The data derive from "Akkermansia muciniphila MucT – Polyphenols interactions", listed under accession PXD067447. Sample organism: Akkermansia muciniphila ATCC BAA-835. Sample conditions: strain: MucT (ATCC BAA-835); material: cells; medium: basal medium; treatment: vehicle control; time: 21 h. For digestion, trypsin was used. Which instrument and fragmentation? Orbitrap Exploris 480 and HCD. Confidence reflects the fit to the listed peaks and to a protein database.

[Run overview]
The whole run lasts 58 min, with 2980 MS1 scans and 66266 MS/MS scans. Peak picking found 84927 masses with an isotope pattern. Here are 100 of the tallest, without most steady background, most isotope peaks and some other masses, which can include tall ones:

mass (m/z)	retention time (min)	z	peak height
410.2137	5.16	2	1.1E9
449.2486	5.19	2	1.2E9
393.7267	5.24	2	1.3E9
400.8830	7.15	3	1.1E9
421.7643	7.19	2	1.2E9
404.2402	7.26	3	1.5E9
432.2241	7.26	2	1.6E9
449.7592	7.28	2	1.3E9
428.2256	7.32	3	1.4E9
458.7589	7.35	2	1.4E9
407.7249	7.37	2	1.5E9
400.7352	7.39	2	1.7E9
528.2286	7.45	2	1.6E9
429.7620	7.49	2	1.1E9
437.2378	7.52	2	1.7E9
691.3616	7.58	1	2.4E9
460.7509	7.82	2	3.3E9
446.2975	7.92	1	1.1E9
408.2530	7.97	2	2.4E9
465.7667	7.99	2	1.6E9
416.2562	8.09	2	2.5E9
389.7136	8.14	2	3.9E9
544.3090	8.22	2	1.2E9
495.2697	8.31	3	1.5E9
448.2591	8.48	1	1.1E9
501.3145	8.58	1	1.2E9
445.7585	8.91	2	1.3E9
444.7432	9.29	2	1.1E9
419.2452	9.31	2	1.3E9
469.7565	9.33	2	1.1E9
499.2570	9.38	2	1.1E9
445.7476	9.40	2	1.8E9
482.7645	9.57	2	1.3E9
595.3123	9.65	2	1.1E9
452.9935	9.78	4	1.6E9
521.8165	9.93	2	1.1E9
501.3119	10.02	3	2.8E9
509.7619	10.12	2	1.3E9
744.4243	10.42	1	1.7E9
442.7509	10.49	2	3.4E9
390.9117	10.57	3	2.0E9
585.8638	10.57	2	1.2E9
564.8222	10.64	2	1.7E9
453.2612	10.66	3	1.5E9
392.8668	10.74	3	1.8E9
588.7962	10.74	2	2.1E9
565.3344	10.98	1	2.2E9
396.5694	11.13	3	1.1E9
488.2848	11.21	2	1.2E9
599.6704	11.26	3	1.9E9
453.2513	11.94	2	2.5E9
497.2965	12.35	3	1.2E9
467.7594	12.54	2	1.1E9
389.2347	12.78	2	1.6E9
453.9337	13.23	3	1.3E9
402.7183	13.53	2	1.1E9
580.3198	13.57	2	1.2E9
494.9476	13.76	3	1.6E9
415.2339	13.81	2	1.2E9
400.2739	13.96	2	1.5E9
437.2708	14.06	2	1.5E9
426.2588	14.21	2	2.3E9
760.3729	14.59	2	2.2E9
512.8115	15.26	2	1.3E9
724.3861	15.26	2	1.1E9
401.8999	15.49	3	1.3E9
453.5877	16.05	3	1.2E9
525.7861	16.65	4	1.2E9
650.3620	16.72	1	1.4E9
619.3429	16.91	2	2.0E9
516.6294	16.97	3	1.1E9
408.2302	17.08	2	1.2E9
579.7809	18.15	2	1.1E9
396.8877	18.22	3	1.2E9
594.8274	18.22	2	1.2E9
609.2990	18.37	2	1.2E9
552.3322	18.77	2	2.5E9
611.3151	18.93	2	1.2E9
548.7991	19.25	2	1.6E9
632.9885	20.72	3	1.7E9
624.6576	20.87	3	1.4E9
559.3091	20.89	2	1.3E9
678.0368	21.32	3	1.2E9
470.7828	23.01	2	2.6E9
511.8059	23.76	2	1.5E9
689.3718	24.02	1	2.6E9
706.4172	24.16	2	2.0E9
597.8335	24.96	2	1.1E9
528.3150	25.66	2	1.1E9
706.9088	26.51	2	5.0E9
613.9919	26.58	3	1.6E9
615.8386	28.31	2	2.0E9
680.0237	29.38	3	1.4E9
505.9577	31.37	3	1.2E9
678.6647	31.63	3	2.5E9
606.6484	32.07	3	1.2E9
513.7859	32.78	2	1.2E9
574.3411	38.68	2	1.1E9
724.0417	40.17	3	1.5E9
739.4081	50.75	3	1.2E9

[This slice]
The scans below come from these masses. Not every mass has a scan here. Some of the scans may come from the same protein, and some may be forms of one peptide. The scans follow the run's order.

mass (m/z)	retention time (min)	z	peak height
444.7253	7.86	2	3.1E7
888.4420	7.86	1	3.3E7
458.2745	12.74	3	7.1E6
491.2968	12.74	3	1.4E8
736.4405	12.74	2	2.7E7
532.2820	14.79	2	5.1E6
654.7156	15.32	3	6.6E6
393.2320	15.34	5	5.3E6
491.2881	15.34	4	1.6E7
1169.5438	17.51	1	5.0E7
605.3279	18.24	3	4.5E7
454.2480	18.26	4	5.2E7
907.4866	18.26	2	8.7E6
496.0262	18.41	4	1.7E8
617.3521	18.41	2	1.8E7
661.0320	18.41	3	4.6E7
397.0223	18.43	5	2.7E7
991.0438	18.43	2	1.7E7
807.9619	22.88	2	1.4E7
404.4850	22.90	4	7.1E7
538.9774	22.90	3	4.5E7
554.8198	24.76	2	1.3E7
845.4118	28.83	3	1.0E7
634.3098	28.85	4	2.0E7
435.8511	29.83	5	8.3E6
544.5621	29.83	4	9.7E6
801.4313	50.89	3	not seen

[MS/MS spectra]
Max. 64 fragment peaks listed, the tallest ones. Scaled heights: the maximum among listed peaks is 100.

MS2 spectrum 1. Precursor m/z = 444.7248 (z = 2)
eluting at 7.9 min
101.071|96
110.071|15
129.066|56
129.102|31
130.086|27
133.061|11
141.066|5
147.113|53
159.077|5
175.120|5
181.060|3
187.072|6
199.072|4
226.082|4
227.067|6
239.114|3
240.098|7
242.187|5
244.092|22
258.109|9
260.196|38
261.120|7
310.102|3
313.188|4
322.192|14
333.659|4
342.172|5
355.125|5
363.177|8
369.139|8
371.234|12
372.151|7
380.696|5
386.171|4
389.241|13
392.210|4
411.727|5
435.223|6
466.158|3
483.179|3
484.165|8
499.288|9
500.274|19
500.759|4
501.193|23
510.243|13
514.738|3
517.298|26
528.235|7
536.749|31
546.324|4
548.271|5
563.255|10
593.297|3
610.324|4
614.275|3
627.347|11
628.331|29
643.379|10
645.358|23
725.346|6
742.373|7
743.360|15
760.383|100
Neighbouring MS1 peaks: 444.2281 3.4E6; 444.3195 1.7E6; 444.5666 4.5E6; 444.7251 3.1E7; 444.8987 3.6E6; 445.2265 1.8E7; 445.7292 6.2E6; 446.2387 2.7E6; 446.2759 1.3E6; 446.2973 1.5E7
Proposed sequence: GADQQEIK (very high)
Peak assignments: 760.383 [y(6)]; 101.071 [a(2)]; 129.066 [b(2)]; 147.113 [y(1)]; 260.196 [y(2)]; 129.102 [y(1)-18]; 628.331 [y(5)-17]; 130.086 [y(1)-17]; 517.298 [y(4)]; 645.358 [y(5)]; 501.193 [internal DQQE]; 244.092 [b(3)]; 500.274 [y(4)-17]; 743.360 [y(6)-17]; 389.241 [y(3)]; 627.347 [y(5)-18]; 258.109 [internal QE]; 499.288 [y(4)-18]; 240.098 [internal QE-18]; 372.151 [b(4)]; 742.373 [y(6)-18]; 187.072 [internal AD]; 355.125 [b(4)-17]; 159.077 [internal AD-28]; 380.696 [y(6)(2+)]; 242.187 [y(2)-18]; 226.082 [b(3)-18]; 483.179 [b(5)-17]

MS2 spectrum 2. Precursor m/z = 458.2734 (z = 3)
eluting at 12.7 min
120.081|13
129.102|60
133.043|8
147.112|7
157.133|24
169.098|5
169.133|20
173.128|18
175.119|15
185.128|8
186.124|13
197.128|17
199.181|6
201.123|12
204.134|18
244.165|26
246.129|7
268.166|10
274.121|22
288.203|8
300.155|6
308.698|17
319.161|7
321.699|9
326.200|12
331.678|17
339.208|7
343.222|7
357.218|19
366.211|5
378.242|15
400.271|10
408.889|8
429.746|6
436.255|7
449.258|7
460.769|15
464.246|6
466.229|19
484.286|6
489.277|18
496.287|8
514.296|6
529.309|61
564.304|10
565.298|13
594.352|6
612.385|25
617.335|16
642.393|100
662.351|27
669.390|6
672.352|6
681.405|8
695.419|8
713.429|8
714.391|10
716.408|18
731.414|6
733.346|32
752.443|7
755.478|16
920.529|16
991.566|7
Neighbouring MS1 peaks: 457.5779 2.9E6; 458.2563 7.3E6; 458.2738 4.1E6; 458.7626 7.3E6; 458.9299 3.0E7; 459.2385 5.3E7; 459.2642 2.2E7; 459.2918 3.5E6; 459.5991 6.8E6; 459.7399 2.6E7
Proposed sequence: GKPVAPAAGQLVHK (high)
Peak assignments: 129.102 [y(1)-18]; 920.529 [y(9)]; 460.769 [y(9)(2+)]; 186.124 [b(2)]; 496.287 [y(10)(2+)]; 681.405 [y(6)]; 147.112 [y(1)]; 436.255 [b(5)-17]; 991.566 [y(10)]; 752.443 [y(7)]; 594.352 [y(12)(2+)]; 731.414 [b(9)-18]; 169.098 [b(2)-17]; 366.211 [y(3)-17]

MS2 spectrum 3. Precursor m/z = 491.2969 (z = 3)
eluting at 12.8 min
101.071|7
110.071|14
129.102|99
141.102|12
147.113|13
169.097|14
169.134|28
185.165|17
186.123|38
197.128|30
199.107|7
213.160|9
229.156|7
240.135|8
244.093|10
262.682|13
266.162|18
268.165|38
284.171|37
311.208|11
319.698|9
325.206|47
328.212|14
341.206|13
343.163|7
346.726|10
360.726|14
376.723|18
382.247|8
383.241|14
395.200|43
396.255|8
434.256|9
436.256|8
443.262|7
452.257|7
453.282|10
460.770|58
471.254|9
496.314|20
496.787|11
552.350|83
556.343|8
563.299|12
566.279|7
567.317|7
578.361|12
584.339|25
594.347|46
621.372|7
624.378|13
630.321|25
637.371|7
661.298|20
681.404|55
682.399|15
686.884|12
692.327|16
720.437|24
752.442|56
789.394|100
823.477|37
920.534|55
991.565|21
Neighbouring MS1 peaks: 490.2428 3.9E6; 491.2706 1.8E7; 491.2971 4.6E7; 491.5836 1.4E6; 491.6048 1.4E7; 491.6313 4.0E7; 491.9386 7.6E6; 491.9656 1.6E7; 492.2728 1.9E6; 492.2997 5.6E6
Relative to scan 2, the neutral mass is about 99.07 Da heavier. The two peak together, so the shorter may have broken off the longer in the ion source. The peaks in common include that scan's y(1), y(6), y(7), y(9), y(9)(2+), y(10) and y(12)(2+).
Proposed sequence: VGKPVAPAAGQLVHK (very high)
Peak assignments: 129.102 [a(2)]; 552.350 [b(6)]; 460.770 [y(9)(2+)]; 752.442 [y(7)]; 920.534 [y(9)]; 681.404 [y(6)]; 325.206 [b(7)(2+)]; 594.347 [y(12)(2+)]; 268.165 [b(3)-17]; 186.123 [internal GK]; 284.171 [y(2)]; 823.477 [y(8)]; 197.128 [internal PV]; 169.134 [internal PV-28]; 720.437 [b(8)]; 991.565 [y(10)]; 376.723 [y(7)(2+)]; 266.162 [y(2)-18]; 185.165 [internal LV-28]; 110.071 [imm. H]; 383.241 [y(3)]; 169.097 [internal AP]; 360.726 [b(8)(2+)]; 624.378 [y(5)]; 341.206 [y(6)(2+)]; 147.113 [y(1)]; 141.102 [internal AP-28]; 213.160 [internal LV]; 436.256 [internal PVAPA]; 240.135 [internal APA]; 382.247 [b(4)]; 101.071 [imm. Q]; 452.257 [y(9)-17(2+)]

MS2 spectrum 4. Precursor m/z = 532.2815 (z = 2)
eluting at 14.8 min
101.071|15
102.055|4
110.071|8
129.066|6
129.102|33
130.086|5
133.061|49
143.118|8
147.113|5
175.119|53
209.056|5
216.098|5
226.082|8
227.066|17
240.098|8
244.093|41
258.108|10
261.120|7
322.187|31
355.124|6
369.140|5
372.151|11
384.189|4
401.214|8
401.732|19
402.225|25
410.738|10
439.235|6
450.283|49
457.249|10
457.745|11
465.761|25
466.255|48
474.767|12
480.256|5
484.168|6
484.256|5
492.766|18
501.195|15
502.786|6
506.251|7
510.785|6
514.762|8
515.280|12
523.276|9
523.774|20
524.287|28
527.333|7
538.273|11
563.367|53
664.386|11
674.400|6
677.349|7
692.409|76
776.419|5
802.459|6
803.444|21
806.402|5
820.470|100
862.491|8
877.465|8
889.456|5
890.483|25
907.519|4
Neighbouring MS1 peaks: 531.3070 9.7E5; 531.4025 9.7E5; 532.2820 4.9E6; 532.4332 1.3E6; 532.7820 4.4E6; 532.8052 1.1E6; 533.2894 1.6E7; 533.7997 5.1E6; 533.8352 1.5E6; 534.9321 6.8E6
Proposed sequence: DQQEIKFR (very high)
Peak assignments: 820.470 [y(6)]; 692.409 [y(5)]; 563.367 [y(4)]; 175.119 [y(1)]; 450.283 [y(3)]; 466.255 [y(7)-17(2+)]; 244.093 [b(2)]; 322.187 [y(2)]; 402.225 [y(6)-17(2+)]; 465.761 [y(7)-18(2+)]; 803.444 [y(6)-17]; 401.732 [y(6)-18(2+)]; 227.066 [b(2)-17]; 501.195 [b(4)]; 101.071 [imm. Q]; 474.767 [y(7)(2+)]; 372.151 [b(3)]; 410.738 [y(6)(2+)]; 258.108 [internal QE]; 523.276 [precursor-18(2+)]; 226.082 [b(2)-18]; 240.098 [internal QE-18]; 802.459 [y(6)-18]; 484.168 [b(4)-17]; 355.124 [b(3)-17]; 674.400 [y(5)-18]; 216.098 [a(2)]; 102.055 [imm. E]

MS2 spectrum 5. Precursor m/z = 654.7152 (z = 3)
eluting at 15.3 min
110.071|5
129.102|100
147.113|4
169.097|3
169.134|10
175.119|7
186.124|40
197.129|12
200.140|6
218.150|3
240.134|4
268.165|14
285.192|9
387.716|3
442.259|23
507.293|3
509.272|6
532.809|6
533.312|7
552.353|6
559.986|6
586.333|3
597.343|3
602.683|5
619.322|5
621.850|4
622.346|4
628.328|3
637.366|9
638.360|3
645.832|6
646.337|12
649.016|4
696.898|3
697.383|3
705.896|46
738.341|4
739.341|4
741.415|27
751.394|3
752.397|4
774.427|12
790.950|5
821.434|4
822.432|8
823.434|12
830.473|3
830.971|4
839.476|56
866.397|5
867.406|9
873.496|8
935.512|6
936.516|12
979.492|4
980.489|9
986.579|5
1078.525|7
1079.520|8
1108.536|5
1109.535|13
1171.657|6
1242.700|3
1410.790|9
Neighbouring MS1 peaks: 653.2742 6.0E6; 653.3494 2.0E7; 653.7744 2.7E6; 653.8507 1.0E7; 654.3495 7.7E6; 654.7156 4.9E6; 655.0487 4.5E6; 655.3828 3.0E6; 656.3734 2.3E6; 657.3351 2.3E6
Relative to scan 3, this peptide measures about 490.25 Da heavier. Recurring here: scan 3's b(6) and y(1). Shifted by that mass, divided by the ion's charge: scan 3's y(2) to 774.427 (y(7) here), y(3) to 873.496 (y(8) here), y(6) to 1171.657 (y(11) here), y(6)(2+) to 586.333 (y(11)(2+) here), y(7) to 1242.700 (y(12) here).
Proposed sequence: VGKPVAPAAGQLVHKGSFAK (very high)
Peak assignments: 129.102 [a(2)]; 839.476 [y(17)(2+)]; 705.896 [y(14)(2+)]; 186.124 [internal GK]; 741.415 [y(15)(2+)]; 268.165 [b(3)-17]; 774.427 [y(7)]; 197.129 [internal PV]; 169.134 [internal PV-28]; 637.366 [y(6)]; 285.192 [b(3)]; 1410.790 [y(14)]; 873.496 [y(8)]; 509.272 [y(5)]; 200.140 [y(2)-18]; 1171.657 [y(11)]; 559.986 [y(17)(3+)]; 552.353 [b(6)]; 790.950 [y(16)(2+)]; 602.683 [y(18)(3+)]; 986.579 [y(9)]; 110.071 [imm. H]; 147.113 [y(1)]; 240.134 [internal APA]; 622.346 [y(12)(2+) 13C]; 621.850 [y(12)(2+)]; 169.097 [internal AP]; 218.150 [y(2)]; 387.716 [y(7)(2+)]; 507.293 [internal PVAPAA]; 586.333 [y(11)(2+)]; 697.383 [y(14)-17(2+)]; 1242.700 [y(12)]; 696.898 [y(14)-18(2+)]

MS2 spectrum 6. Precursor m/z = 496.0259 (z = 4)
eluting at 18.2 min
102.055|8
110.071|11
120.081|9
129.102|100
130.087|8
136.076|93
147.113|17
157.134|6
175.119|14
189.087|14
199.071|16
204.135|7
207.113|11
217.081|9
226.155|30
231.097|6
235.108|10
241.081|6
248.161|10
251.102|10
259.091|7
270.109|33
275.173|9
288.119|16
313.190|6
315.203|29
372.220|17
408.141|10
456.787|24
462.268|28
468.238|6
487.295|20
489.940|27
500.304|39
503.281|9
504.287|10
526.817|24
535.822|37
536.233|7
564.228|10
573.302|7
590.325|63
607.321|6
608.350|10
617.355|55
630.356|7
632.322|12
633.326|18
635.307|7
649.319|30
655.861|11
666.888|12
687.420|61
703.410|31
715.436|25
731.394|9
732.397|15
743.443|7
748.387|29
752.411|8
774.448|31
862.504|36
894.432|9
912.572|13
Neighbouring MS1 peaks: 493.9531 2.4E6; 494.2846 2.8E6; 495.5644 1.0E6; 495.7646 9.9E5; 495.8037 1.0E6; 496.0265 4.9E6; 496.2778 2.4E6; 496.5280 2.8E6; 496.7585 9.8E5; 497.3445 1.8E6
Proposed sequence: IKDYEVYASPKPFKPAK (very high)
Peak assignments: 129.102 [y(1)-18]; 136.076 [imm. Y]; 687.420 [y(6)]; 617.355 [y(11)(2+)]; 500.304 [y(9)(2+)]; 535.822 [y(10)(2+)]; 649.319 [b(5)]; 315.203 [y(3)]; 748.387 [b(6)]; 456.787 [y(8)(2+)]; 526.817 [y(10)-18(2+)]; 147.113 [y(1)]; 912.572 [y(8)]; 666.888 [y(12)(2+)]; 608.350 [y(11)-18(2+)]; 408.141 [internal DYE]; 120.081 [imm. F]; 894.432 [b(7)-17]; 102.055 [imm. E]; 130.087 [y(1)-17]; 536.233 [internal KDYE]; 313.190 [internal SPK]

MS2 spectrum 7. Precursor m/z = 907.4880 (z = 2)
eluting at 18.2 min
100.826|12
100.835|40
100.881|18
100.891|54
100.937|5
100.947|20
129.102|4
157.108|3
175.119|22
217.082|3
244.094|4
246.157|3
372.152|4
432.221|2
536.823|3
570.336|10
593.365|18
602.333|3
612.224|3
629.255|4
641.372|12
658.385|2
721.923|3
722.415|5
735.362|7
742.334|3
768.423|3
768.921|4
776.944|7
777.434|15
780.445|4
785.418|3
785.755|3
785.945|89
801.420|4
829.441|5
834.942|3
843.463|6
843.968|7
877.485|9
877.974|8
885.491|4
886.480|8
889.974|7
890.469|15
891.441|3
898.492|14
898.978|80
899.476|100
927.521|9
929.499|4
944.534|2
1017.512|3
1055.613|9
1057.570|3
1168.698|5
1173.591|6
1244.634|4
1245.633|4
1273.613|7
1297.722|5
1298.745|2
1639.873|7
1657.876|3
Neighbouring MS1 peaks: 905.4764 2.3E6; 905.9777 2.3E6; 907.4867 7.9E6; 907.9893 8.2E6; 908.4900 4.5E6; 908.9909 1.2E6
Against scan 1, the neutral mass is about 925.53 Da heavier. Shared peaks include that scan's b(3) and b(4). Moved by the same mass, divided by the ion's charge: scan 1's y(6)(2+) to 843.463 (y(14)(2+) here).
Proposed sequence: GADQQEIKFRAPVQAR (very high)
Peak assignments: 899.476 [precursor-17(2+) 13C]; 785.945 [y(13)(2+)]; 898.978 [precursor-17(2+)]; 175.119 [y(1)]; 593.365 [y(10)(2+)]; 777.434 [y(13)-17(2+)]; 898.492 [precursor-18(2+)]; 641.372 [y(6)]; 570.336 [y(5)]; 1055.613 [y(9)-17]; 927.521 [y(8)-17]; 776.944 [y(13)-18(2+)]; 843.968 [y(14)(2+) 13C]; 1639.873 [b(15)]; 843.463 [y(14)(2+)]; 1173.591 [b(10)]; 1297.722 [y(11)-17]; 1168.698 [y(10)-17]; 629.255 [b(6)]; 244.094 [b(3)]; 1245.633 [b(11) 13C]; 372.152 [b(4)]; 1244.634 [b(11)]; 780.445 [y(7)-17]; 834.942 [y(14)-17(2+)]; 157.108 [y(1)-18]; 742.334 [b(7)]; 721.923 [y(12)(2+)]; 536.823 [y(9)(2+)]; 1017.512 [b(9)]; 612.224 [b(6)-17]; 246.157 [y(2)]; 944.534 [y(8)]

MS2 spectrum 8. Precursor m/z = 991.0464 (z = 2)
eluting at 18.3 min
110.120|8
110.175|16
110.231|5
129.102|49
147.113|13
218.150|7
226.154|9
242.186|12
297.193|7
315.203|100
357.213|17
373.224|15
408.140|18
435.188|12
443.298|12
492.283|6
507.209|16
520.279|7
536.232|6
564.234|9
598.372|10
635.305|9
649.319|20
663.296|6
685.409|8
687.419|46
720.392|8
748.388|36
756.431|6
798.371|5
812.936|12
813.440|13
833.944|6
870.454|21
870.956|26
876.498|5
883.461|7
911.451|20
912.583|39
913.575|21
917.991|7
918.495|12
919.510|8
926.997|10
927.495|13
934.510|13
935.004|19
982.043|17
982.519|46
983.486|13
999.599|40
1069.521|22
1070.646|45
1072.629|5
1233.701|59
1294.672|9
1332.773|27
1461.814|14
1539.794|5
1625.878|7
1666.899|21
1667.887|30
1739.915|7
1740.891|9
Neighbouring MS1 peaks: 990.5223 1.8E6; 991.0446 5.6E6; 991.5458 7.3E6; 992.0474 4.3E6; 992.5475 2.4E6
The same neutral mass as scan 6, at another charge and at about the same time. The peaks in common include scan 6's b(5), b(6), y(1), y(3) and y(6).
Proposed sequence: IKDYEVYASPKPFKPAK (very high)
Peak assignments: 315.203 [y(3)]; 1233.701 [y(11)]; 129.102 [y(1)-18]; 687.419 [y(6)]; 1070.646 [y(10)]; 999.599 [y(9)]; 748.388 [b(6)]; 1332.773 [y(12)]; 870.956 [y(15)(2+) 13C]; 1069.521 [b(9)]; 1666.899 [b(14)]; 870.454 [y(15)(2+)]; 911.451 [b(7)]; 649.319 [b(5)]; 935.004 [y(16)(2+) 13C]; 408.140 [internal DYE]; 982.043 [precursor-18(2+)]; 357.213 [b(3)]; 507.209 [internal DYEV]; 373.224 [internal KPF]; 1461.814 [y(13)]; 813.440 [y(14)(2+) 13C]; 934.510 [y(16)(2+)]; 147.113 [y(1)]; 918.495 [b(16)(2+) 13C]; 443.298 [y(4)]; 242.186 [b(2)]; 812.936 [y(14)(2+)]; 598.372 [internal PKPFK]; 1294.672 [b(11)]; 226.154 [internal PK]; 720.392 [a(6)]; 917.991 [b(16)(2+)]; 520.279 [b(4)]; 883.461 [a(7)]; 1739.915 [y(15)]; 297.193 [y(3)-18]; 218.150 [y(2)]; 833.944 [b(14)(2+)]; 536.232 [internal KDYE]; 492.283 [a(4)]

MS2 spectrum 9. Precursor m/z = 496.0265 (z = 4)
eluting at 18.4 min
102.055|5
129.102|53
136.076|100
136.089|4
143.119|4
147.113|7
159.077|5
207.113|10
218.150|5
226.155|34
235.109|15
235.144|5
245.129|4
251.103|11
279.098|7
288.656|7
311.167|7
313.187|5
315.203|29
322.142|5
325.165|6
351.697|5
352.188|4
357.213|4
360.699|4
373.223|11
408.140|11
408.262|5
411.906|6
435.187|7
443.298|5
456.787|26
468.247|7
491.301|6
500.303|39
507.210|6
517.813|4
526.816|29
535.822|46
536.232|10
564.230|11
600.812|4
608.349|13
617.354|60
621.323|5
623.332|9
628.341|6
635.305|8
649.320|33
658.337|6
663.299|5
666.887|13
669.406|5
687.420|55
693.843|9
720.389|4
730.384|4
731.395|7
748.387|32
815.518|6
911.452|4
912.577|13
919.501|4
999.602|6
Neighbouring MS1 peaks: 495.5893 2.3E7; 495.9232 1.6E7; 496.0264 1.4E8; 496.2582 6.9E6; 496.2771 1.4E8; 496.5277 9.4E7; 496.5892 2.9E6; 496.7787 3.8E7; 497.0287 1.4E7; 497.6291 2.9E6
The same neutral mass as scan 8, in a different charge state and at about the same time. Shared peaks include scan 8's b(6), b(7), y(1), y(2), y(3), y(4), y(6) and y(9).
Proposed sequence: IKDYEVYASPKPFKPAK (very high)
Peak assignments: 136.076 [imm. Y]; 617.354 [y(11)(2+)]; 687.420 [y(6)]; 129.102 [y(1)-18]; 535.822 [y(10)(2+)]; 500.303 [y(9)(2+)]; 226.155 [internal PK]; 649.320 [b(5)]; 748.387 [b(6)]; 526.816 [y(10)-18(2+)]; 315.203 [y(3)]; 456.787 [y(8)(2+)]; 235.109 [internal YA]; 608.349 [y(11)-18(2+)]; 666.887 [y(12)(2+)]; 912.577 [y(8)]; 251.103 [internal DY-28]; 408.140 [internal DYE]; 373.223 [internal KPF]; 536.232 [internal KDYE]; 207.113 [internal YA-28]; 623.332 [y(16)(3+)]; 279.098 [internal DY]; 147.113 [y(1)]; 815.518 [y(7)]; 325.165 [b(5)(2+)]; 507.210 [internal DYEV]; 491.301 [y(9)-18(2+)]; 411.906 [y(11)(3+)]; 999.602 [y(9)]; 218.150 [y(2)]; 443.298 [y(4)]; 313.187 [internal SPK]; 159.077 [internal AS]; 322.142 [internal YAS]; 102.055 [imm. E]; 621.323 [a(5)]; 408.262 [y(7)(2+)]; 357.213 [b(3)]; 730.384 [b(6)-18]; 720.389 [a(6)]; 245.129 [internal PF]; 911.452 [b(7)]

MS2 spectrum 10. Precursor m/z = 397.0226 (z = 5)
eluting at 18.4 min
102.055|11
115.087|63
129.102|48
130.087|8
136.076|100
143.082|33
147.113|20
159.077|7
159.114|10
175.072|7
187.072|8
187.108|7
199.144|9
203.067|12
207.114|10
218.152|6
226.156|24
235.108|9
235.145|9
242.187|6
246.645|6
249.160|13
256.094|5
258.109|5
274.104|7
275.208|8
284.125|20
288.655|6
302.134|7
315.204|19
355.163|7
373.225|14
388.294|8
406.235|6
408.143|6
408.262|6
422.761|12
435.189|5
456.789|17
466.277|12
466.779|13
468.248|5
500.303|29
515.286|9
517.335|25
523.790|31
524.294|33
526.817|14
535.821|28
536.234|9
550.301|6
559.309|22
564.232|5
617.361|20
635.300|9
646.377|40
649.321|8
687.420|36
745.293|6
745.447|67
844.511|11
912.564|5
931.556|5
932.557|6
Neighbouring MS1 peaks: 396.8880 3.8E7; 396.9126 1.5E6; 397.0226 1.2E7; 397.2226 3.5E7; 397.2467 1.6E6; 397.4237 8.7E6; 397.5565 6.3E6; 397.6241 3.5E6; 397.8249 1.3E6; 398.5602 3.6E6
Same neutral mass as scan 9, at another charge and at about the same time. The peaks in common include that scan's y(3), y(6), y(7)(2+), y(8), y(8)(2+), y(9)(2+), y(10)(2+) and y(11)(2+).
Proposed sequence: IKDYEVYASPKPFKPAK (very high)
Peak assignments: 136.076 [imm. Y]; 129.102 [y(1)-18]; 687.420 [y(6)]; 500.303 [y(9)(2+)]; 535.821 [y(10)(2+)]; 147.113 [y(1)]; 617.361 [y(11)(2+)]; 315.204 [y(3)]; 456.789 [y(8)(2+)]; 373.225 [internal KPF]; 526.817 [y(10)-18(2+)]; 102.055 [imm. E]; 536.234 [internal KDYE]; 649.321 [b(5)]; 130.087 [y(1)-17]; 218.152 [y(2)]; 408.262 [y(7)(2+)]; 408.143 [internal DYE]; 242.187 [b(2)]; 912.564 [y(8)]
Probably mixed in: AADSVVEELKK/3 at m/z 396.89, with 143.082 [b(2)]; 258.109 [b(3)]; 275.208 [y(2)]; 388.294 [y(3)]; 517.335 [y(4)]; 646.377 [y(5)]; 745.447 [y(6)]; 844.511 [y(7)]

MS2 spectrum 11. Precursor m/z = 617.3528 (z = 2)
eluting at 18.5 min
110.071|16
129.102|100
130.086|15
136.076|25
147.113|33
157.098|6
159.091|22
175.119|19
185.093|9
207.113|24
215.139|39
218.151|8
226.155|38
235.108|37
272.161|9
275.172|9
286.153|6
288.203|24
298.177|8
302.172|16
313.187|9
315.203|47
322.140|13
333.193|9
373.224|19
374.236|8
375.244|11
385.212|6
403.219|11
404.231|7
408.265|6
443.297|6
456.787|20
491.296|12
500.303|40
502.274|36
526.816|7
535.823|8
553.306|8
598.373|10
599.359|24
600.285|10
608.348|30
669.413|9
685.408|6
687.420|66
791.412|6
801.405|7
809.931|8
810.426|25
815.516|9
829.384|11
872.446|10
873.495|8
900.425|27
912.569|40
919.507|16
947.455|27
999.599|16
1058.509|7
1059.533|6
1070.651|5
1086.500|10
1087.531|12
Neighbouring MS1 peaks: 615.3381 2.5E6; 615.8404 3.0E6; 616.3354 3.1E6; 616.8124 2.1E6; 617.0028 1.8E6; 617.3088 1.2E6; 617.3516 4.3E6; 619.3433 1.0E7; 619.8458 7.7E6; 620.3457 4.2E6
Relative to scan 6, the neutral mass is about 747.38 Da lighter. The two peak together, so the shorter may have broken off the longer in the ion source. Shared peaks include that scan's y(1), y(3), y(6), y(8), y(8)(2+), y(9)(2+) and y(10)(2+).
Proposed sequence: YASPKPFKPAK (very high)
Peak assignments: 129.102 [y(1)-18]; 687.420 [y(6)]; 315.203 [y(3)]; 500.303 [y(9)(2+)]; 912.569 [y(8)]; 226.155 [internal PK]; 235.108 [b(2)]; 147.113 [y(1)]; 608.348 [precursor-18(2+)]; 136.076 [imm. Y]; 207.113 [a(2)]; 456.787 [y(8)(2+)]; 373.224 [internal KPF]; 919.507 [b(8)]; 999.599 [y(9)]; 130.086 [y(1)-17]; 322.140 [b(3)]; 491.296 [y(9)-18(2+)]; 598.373 [internal PKPFK]; 185.093 [internal SP]; 815.516 [y(7)]; 313.187 [internal SPK]; 535.823 [y(10)(2+)]; 298.177 [y(3)-17]; 218.151 [y(2)]; 526.816 [y(10)-18(2+)]; 408.265 [y(7)(2+)]; 791.412 [b(7)]; 157.098 [internal SP-28]; 443.297 [y(4)]

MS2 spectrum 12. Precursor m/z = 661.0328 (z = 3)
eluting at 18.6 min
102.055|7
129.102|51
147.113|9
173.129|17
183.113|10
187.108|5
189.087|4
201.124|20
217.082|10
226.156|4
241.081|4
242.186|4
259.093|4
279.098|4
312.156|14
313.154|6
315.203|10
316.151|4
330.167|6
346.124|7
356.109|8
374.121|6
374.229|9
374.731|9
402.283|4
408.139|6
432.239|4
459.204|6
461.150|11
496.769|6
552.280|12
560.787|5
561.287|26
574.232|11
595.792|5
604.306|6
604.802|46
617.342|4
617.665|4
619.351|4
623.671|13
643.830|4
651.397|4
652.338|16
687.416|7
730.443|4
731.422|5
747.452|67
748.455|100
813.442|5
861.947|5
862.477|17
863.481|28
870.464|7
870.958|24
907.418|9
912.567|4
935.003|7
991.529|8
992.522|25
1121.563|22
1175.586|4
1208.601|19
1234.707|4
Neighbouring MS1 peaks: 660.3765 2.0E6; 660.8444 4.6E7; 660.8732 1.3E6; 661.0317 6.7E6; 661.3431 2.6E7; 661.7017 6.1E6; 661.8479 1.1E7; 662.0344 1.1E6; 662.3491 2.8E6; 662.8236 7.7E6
Same neutral mass as scan 10, in a different charge state and at about the same time. Recurring here: that scan's b(2), y(1), y(3), y(6) and y(8).
Proposed sequence: IKDYEVYASPKPFKPAK (high)
Peak assignments: 129.102 [y(1)-18]; 201.124 [y(2)-17]; 315.203 [y(3)]; 147.113 [y(1)]; 870.464 [y(15)(2+)]; 102.055 [imm. E]; 687.416 [y(6)]; 861.947 [y(15)-17(2+)]; 912.567 [y(8)]; 242.186 [b(2)]
Probably mixed in: LSEEDPTFRVK/2 at m/z 660.84, with 330.167 [b(3)]; 402.283 [y(3)]; 574.232 [b(5)]; 747.452 [y(6)]; 862.477 [y(7)]

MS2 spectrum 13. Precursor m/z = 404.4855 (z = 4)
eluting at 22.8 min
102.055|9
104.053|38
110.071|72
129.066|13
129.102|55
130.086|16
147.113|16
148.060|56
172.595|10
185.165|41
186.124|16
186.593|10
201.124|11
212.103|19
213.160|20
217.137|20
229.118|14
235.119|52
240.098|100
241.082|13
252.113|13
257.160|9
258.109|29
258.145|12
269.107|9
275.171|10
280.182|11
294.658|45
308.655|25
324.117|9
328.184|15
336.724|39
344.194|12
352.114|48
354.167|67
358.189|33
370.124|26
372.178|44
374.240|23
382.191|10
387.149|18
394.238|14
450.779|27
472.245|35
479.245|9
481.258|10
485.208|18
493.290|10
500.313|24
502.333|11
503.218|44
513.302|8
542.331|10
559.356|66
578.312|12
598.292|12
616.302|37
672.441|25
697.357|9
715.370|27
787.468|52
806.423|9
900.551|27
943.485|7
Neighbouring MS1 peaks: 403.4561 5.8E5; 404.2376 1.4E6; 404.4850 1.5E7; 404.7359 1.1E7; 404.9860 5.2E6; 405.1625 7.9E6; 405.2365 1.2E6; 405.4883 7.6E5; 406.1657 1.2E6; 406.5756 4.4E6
Proposed sequence: HPHMIVLDLGKVQK (very high)
Peak assignments: 110.071 [imm. H]; 354.167 [b(3)-18]; 559.356 [y(5)]; 129.102 [y(1)-18]; 235.119 [b(2)]; 787.468 [y(7)]; 372.178 [b(3)]; 503.218 [b(4)]; 185.165 [internal IV-28]; 336.724 [y(6)(2+)]; 104.053 [imm. M]; 616.302 [b(5)]; 472.245 [b(8)(2+)]; 358.189 [b(6)(2+)]; 450.779 [y(8)(2+)]; 715.370 [b(6)]; 900.551 [y(8)]; 308.655 [b(5)(2+)]; 672.441 [y(6)]; 500.313 [y(9)(2+)]; 374.240 [y(3)]; 213.160 [internal IV]; 485.208 [b(4)-18]; 147.113 [y(1)]; 186.124 [internal GK]; 130.086 [y(1)-17]; 328.184 [internal VLD]; 229.118 [internal LD]; 394.238 [y(7)(2+)]; 252.113 [b(4)(2+)]; 598.292 [b(5)-18]; 578.312 [internal PHMIV]; 258.145 [y(2)-17]; 502.333 [y(4)]; 280.182 [y(5)(2+)]; 201.124 [internal LD-28]; 481.258 [internal HMIV]; 493.290 [y(13)(3+)]; 275.171 [y(2)]; 186.593 [b(3)(2+)]; 542.331 [y(5)-17]; 382.191 [internal HMI]; 479.245 [internal PHMI]; 269.107 [internal HM]; 257.160 [y(2)-18]; 697.357 [b(6)-18]; 943.485 [b(8)]

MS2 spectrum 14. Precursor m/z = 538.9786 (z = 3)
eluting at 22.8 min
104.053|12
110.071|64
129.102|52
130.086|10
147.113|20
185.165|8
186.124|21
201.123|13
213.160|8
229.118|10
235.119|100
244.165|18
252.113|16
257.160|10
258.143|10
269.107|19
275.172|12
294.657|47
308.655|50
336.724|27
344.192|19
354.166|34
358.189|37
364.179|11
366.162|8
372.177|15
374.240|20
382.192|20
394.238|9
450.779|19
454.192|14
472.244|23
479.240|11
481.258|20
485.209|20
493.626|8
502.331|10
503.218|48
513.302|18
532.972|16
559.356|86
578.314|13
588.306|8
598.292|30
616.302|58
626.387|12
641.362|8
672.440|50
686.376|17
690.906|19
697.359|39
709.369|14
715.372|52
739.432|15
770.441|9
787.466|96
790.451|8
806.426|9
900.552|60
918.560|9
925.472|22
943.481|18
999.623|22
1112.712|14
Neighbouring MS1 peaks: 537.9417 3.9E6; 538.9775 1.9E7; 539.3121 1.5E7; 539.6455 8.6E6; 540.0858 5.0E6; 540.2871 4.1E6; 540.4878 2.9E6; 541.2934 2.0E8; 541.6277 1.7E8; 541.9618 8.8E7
Same neutral mass as scan 13, in a different charge state and at about the same time. The peaks in common include that scan's y(4), y(5), y(6), y(6)(2+), y(7), y(7)(2+), y(8) and y(8)(2+).
Proposed sequence: HPHMIVLDLGKVQK (very high)
Peak assignments: 235.119 [b(2)]; 787.466 [y(7)]; 559.356 [y(5)]; 110.071 [imm. H]; 900.552 [y(8)]; 616.302 [b(5)]; 129.102 [y(1)-18]; 715.372 [b(6)]; 672.440 [y(6)]; 308.655 [b(5)(2+)]; 503.218 [b(4)]; 697.359 [b(6)-18]; 358.189 [b(6)(2+)]; 354.166 [b(3)-18]; 598.292 [b(5)-18]; 336.724 [y(6)(2+)]; 472.244 [b(8)(2+)]; 925.472 [b(8)-18]; 999.623 [y(9)]; 186.124 [internal GK]; 374.240 [y(3)]; 481.258 [internal HMIV]; 485.209 [b(4)-18]; 382.192 [internal HMI]; 147.113 [y(1)]; 269.107 [internal HM]; 690.906 [y(12)(2+)]; 450.779 [y(8)(2+)]; 943.481 [b(8)]; 252.113 [b(4)(2+)]; 532.972 [precursor-18(3+)]; 372.177 [b(3)]; 739.432 [y(13)(2+)]; 1112.712 [y(10)]; 578.314 [internal PHMIV]; 201.123 [internal LD-28]; 275.172 [y(2)]; 104.053 [imm. M]; 479.240 [internal PHMI]; 229.118 [internal LD]; 502.331 [y(4)]; 258.143 [y(2)-17]; 257.160 [y(2)-18]; 130.086 [y(1)-17]; 394.238 [y(7)(2+)]; 770.441 [y(7)-17]; 366.162 [internal PHM]; 588.306 [a(5)]; 185.165 [internal IV-28]; 213.160 [internal IV]

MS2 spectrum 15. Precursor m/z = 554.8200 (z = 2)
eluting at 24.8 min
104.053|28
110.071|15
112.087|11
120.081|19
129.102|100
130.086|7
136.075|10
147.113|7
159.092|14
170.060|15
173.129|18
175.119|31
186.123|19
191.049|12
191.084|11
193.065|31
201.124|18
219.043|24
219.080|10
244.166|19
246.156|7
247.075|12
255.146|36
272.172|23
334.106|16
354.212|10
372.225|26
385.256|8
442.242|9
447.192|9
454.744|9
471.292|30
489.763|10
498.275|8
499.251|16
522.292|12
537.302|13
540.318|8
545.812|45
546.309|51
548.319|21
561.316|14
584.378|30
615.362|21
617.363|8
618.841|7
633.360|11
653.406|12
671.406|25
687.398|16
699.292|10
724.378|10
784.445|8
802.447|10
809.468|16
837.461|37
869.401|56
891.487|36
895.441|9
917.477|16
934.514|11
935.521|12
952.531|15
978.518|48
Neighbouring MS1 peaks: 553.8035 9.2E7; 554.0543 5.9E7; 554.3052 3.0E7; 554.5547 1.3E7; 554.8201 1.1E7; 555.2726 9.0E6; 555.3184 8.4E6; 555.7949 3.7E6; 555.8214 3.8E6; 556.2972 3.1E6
Proposed sequence: LSGFRYLPR (very high)
Peak assignments: 546.309 [precursor-17(2+)]; 978.518 [y(8)-17]; 545.812 [precursor-18(2+)]; 837.461 [b(7)]; 255.146 [y(2)-17]; 891.487 [y(7)-17]; 175.119 [y(1)]; 272.172 [y(2)]; 548.319 [y(4)]; 120.081 [imm. F]; 201.124 [b(2)]; 173.129 [a(2)]; 687.398 [y(5)-17]; 809.468 [a(7)]; 561.316 [b(5)]; 935.521 [b(8) 13C]; 934.514 [b(8)]; 112.087 [imm. R-17]; 136.075 [imm. Y]; 489.763 [y(8)-17(2+)]; 724.378 [b(6)]; 385.256 [y(3)]; 498.275 [y(8)(2+)]
Probably mixed in: SGKVVLSMDCA/2 at m/z 555.27, with 193.065 [y(2)]; 372.225 [b(4)]; 471.292 [b(5)]; 584.378 [b(6)]; 671.406 [b(7)]; 802.447 [b(8)]; 917.477 [b(9)]

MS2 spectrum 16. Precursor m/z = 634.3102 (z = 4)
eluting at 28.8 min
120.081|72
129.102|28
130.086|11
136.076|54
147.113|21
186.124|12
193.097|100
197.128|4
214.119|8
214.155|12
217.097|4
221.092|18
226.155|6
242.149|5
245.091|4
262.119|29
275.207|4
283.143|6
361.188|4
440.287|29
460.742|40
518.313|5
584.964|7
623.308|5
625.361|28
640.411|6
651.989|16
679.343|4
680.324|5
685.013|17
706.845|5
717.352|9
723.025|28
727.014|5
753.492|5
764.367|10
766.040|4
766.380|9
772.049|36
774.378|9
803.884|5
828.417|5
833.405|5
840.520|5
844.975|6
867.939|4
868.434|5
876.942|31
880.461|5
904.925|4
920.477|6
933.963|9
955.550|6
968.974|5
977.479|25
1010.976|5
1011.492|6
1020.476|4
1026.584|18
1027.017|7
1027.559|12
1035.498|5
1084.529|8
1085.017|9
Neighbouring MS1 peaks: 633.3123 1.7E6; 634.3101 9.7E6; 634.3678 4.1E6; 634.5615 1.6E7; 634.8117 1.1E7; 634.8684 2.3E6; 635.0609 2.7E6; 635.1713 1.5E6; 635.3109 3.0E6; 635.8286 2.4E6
Proposed sequence: GYFNVSNPKDTYLDMRDGWKK (very high)
Peak assignments: 193.097 [a(2)]; 120.081 [imm. F]; 136.076 [imm. Y]; 460.742 [y(7)(2+)]; 772.049 [y(19)(3+)]; 876.942 [y(14)(2+)]; 262.119 [internal FN]; 129.102 [y(1)-18]; 723.025 [y(18)(3+)]; 977.479 [y(16)(2+)]; 147.113 [y(1)]; 221.092 [b(2)]; 685.013 [y(17)(3+)]; 651.989 [y(16)(3+)]; 186.124 [internal NV-28]; 130.086 [y(1)-17]; 764.367 [y(12)(2+)]; 933.963 [y(15)(2+)]; 214.119 [internal NV]; 1027.017 [y(17)(2+)]; 584.964 [y(14)(3+)]; 226.155 [internal PK]; 920.477 [y(7)]; 968.974 [y(16)-17(2+)]; 518.313 [y(4)]; 868.434 [y(14)-17(2+)]; 1035.498 [y(8)]; 828.417 [y(13)(2+)]; 361.188 [internal FNV]; 867.939 [y(14)-18(2+)]; 275.207 [y(2)]
Probably mixed in: QIADSLSIPPVK/2 at m/z 634.37, with 242.149 [b(2)]; 440.287 [y(4)]; 753.492 [y(7)]; 840.520 [y(8)]; 955.550 [y(9)]; 1026.584 [y(10)]

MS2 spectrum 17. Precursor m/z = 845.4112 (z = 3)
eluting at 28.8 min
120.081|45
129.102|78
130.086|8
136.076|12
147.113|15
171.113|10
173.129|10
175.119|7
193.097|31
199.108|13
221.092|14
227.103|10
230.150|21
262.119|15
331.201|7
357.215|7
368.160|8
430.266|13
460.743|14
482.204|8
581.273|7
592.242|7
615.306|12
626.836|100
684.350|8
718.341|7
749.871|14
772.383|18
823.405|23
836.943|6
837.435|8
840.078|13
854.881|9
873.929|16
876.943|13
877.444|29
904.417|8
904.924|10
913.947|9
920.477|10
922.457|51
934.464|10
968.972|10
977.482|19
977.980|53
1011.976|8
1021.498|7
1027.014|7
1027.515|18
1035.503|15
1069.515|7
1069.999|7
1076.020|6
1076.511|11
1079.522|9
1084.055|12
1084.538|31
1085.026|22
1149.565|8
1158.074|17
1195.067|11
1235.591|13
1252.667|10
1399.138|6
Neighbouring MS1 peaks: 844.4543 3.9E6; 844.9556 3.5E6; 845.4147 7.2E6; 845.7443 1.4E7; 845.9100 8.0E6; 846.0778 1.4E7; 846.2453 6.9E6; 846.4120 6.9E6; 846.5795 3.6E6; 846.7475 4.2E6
Same neutral mass as scan 16, in a different charge state and at about the same time. The peaks in common include scan 16's b(2), y(1), y(7), y(7)(2+), y(8), y(14)(2+), y(16)(2+) and y(17)(2+).
Proposed sequence: GYFNVSNPKDTYLDMRDGWKK (high)
Peak assignments: 129.102 [y(1)-18]; 120.081 [imm. F]; 193.097 [a(2)]; 977.482 [y(16)(2+)]; 147.113 [y(1)]; 1035.503 [y(8)]; 221.092 [b(2)]; 460.743 [y(7)(2+)]; 876.943 [y(14)(2+)]; 136.076 [imm. Y]; 968.972 [y(16)-17(2+)]; 920.477 [y(7)]; 130.086 [y(1)-17]; 482.204 [b(4)]; 368.160 [b(3)]; 581.273 [b(5)]; 1027.014 [y(17)(2+)]

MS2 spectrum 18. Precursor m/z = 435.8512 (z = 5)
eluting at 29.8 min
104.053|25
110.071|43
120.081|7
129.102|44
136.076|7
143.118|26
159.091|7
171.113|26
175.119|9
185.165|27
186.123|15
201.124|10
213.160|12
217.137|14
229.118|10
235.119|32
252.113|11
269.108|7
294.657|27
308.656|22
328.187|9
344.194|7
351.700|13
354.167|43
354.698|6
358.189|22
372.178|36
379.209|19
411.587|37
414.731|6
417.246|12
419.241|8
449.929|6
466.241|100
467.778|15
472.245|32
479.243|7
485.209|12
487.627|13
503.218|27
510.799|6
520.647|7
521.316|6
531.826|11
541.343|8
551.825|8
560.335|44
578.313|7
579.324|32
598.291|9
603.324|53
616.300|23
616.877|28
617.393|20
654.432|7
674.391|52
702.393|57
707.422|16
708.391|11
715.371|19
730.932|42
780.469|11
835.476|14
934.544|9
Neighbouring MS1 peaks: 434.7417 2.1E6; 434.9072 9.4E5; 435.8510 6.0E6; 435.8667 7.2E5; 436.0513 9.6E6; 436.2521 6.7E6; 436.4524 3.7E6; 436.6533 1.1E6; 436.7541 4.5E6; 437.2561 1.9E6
Compared with scan 14, the neutral mass is about 560.31 Da heavier. Recurring here: scan 14's b(3), b(4), b(4)(2+), b(5), b(5)(2+), b(6), b(6)(2+) and b(8)(2+). Shifted by that mass, divided by the ion's charge: scan 14's y(1) to 707.422 (y(6) here), y(2) to 835.476 (y(7) here), y(3) to 934.544 (y(8) here), y(6)(2+) to 616.877 (y(11)(2+) here), y(7)(2+) to 674.391 (y(12)(2+) here).
Proposed sequence: HPHMIVLDLGKVQKLSGFR (very high)
Peak assignments: 466.241 [y(4)]; 674.391 [y(12)(2+)]; 560.335 [y(10)(2+)]; 110.071 [imm. H]; 354.167 [b(3)-18]; 730.932 [y(13)(2+)]; 411.587 [y(11)(3+)]; 372.178 [b(3)]; 235.119 [b(2)]; 579.324 [y(5)]; 472.245 [b(8)(2+)]; 616.877 [y(11)(2+)]; 503.218 [b(4)]; 185.165 [internal IV-28]; 143.118 [internal LG-28]; 171.113 [internal LG]; 104.053 [imm. M]; 616.300 [b(5)]; 308.656 [b(5)(2+)]; 358.189 [b(6)(2+)]; 715.371 [b(6)]; 379.209 [y(3)]; 707.422 [y(6)]; 467.778 [y(8)(2+)]; 186.123 [internal GK]; 835.476 [y(7)]; 487.627 [y(13)(3+)]; 213.160 [internal IV]; 485.209 [b(4)-18]; 252.113 [b(4)(2+)]; 780.469 [y(14)(2+)]; 531.826 [y(9)(2+)]; 229.118 [internal LD]; 201.124 [internal LS]; 175.119 [y(1)]; 328.187 [internal VLD]; 934.544 [y(8)]; 598.291 [b(5)-18]; 551.825 [y(10)-17(2+)]; 120.081 [imm. F]; 578.313 [internal PHMIV]; 520.647 [y(14)(3+)]; 479.243 [internal PHMI]; 269.108 [internal HM]; 414.731 [b(7)(2+)]; 449.929 [y(12)(3+)]

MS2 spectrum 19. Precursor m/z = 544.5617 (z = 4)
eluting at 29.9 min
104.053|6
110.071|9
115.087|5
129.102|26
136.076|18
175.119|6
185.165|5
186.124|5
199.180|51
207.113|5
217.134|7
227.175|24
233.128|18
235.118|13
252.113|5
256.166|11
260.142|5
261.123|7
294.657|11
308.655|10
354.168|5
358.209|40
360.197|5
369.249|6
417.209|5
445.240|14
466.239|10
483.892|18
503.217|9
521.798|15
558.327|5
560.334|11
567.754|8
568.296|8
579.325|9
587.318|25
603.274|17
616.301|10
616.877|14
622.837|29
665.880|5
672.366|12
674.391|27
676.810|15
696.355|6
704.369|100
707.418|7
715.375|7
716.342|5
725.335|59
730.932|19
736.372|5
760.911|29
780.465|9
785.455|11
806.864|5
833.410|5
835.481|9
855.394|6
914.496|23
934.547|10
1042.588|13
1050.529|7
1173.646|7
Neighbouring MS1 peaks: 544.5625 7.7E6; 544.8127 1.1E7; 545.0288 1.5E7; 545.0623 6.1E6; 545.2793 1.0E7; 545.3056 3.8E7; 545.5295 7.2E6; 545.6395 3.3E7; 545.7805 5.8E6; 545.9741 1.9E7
Same neutral mass as scan 18, at another charge and at about the same time. Shared peaks include that scan's y(6), y(7), y(8), y(10)(2+), y(11)(2+), y(12)(2+), y(13)(2+) and y(14)(2+).
Proposed sequence: HPHMIVLDLGKVQKLSGFR (very high)
Peak assignments: 674.391 [y(12)(2+)]; 730.932 [y(13)(2+)]; 616.877 [y(11)(2+)]; 235.118 [b(2)]; 560.334 [y(10)(2+)]; 616.301 [b(5)]; 934.547 [y(8)]; 466.239 [y(4)]; 308.655 [b(5)(2+)]; 780.465 [y(14)(2+)]; 579.325 [y(5)]; 503.217 [b(4)]; 110.071 [imm. H]; 835.481 [y(7)]; 715.375 [b(6)]; 707.418 [y(6)]; 175.119 [y(1)]; 104.053 [imm. M]; 252.113 [b(4)(2+)]; 354.168 [b(3)-18]; 665.880 [y(12)-17(2+)]
Probably mixed in: ILYAMKELNLSPGGK/3 at m/z 545.31, with 227.175 [b(2)]; 358.209 [y(4)]; 445.240 [y(5)]; 558.327 [y(6)]; 672.366 [y(7)]; 785.455 [y(8)]; 914.496 [y(9)]; 1042.588 [y(10)]

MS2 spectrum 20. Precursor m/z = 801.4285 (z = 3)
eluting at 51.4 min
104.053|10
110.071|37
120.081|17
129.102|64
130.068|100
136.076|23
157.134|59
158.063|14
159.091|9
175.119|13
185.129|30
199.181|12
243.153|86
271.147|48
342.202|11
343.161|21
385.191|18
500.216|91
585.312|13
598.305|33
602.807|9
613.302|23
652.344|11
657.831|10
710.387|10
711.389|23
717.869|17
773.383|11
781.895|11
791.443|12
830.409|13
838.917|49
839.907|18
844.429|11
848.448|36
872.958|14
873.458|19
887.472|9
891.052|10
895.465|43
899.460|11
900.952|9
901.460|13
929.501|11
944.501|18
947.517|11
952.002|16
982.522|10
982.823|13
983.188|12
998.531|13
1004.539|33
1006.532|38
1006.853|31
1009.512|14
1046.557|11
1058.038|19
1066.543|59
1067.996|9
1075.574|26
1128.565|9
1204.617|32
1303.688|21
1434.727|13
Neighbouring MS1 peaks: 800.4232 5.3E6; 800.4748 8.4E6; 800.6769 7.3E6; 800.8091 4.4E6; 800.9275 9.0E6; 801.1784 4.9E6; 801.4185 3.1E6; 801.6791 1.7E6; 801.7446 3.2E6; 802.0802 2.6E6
Proposed sequence: no confident match

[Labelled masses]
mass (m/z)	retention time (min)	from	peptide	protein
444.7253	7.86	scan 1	GADQQEIK	Beta-galactosidase (B2UM60)
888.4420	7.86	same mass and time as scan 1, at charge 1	GADQQEIK	Beta-galactosidase (B2UM60)
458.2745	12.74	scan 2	GKPVAPAAGQLVHK	Beta-galactosidase (B2UM60)
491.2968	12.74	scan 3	VGKPVAPAAGQLVHK	Beta-galactosidase (B2UM60)
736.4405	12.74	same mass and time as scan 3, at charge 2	VGKPVAPAAGQLVHK	Beta-galactosidase (B2UM60)
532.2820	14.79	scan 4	DQQEIKFR	Beta-galactosidase (B2UM60)
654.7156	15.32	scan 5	VGKPVAPAAGQLVHKGSFAK	Beta-galactosidase (B2UM60)
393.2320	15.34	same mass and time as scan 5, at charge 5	VGKPVAPAAGQLVHKGSFAK	Beta-galactosidase (B2UM60)
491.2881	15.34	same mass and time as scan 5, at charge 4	VGKPVAPAAGQLVHKGSFAK	Beta-galactosidase (B2UM60)
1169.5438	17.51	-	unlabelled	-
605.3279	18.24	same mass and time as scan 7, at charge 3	GADQQEIKFRAPVQAR	Beta-galactosidase (B2UM60)
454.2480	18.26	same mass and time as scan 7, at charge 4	GADQQEIKFRAPVQAR	Beta-galactosidase (B2UM60)
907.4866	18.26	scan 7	GADQQEIKFRAPVQAR	Beta-galactosidase (B2UM60)
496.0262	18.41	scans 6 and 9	IKDYEVYASPKPFKPAK	Beta-galactosidase (B2UM60)
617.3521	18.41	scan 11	YASPKPFKPAK	Beta-galactosidase (B2UM60)
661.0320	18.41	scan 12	IKDYEVYASPKPFKPAK	Beta-galactosidase (B2UM60)
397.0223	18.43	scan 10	IKDYEVYASPKPFKPAK	Beta-galactosidase (B2UM60)
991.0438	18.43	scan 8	IKDYEVYASPKPFKPAK	Beta-galactosidase (B2UM60)
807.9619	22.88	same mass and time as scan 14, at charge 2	HPHMIVLDLGKVQK	Beta-galactosidase (B2UM60)
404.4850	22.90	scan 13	HPHMIVLDLGKVQK	Beta-galactosidase (B2UM60)
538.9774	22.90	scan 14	HPHMIVLDLGKVQK	Beta-galactosidase (B2UM60)
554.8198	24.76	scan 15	LSGFRYLPR	Beta-galactosidase (B2UM60)
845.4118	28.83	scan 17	GYFNVSNPKDTYLDMRDGWKK	Beta-galactosidase (B2UM60)
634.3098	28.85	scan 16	GYFNVSNPKDTYLDMRDGWKK	Beta-galactosidase (B2UM60)
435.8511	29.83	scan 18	HPHMIVLDLGKVQKLSGFR	Beta-galactosidase (B2UM60)
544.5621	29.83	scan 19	HPHMIVLDLGKVQKLSGFR	Beta-galactosidase (B2UM60)
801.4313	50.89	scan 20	unlabelled	-

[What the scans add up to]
- Scans 1, 2, 3, 4, 5, 6, 7, 8, 9, 10, 11, 12, 13, 14, 15, 16, 17, 18 and 19: 12 peptides of Beta-galactosidase (Amuc_1686, B2UM60). These scans cover residues 533-553, 623-658, 734-756 and 764-780 of its 780 residues.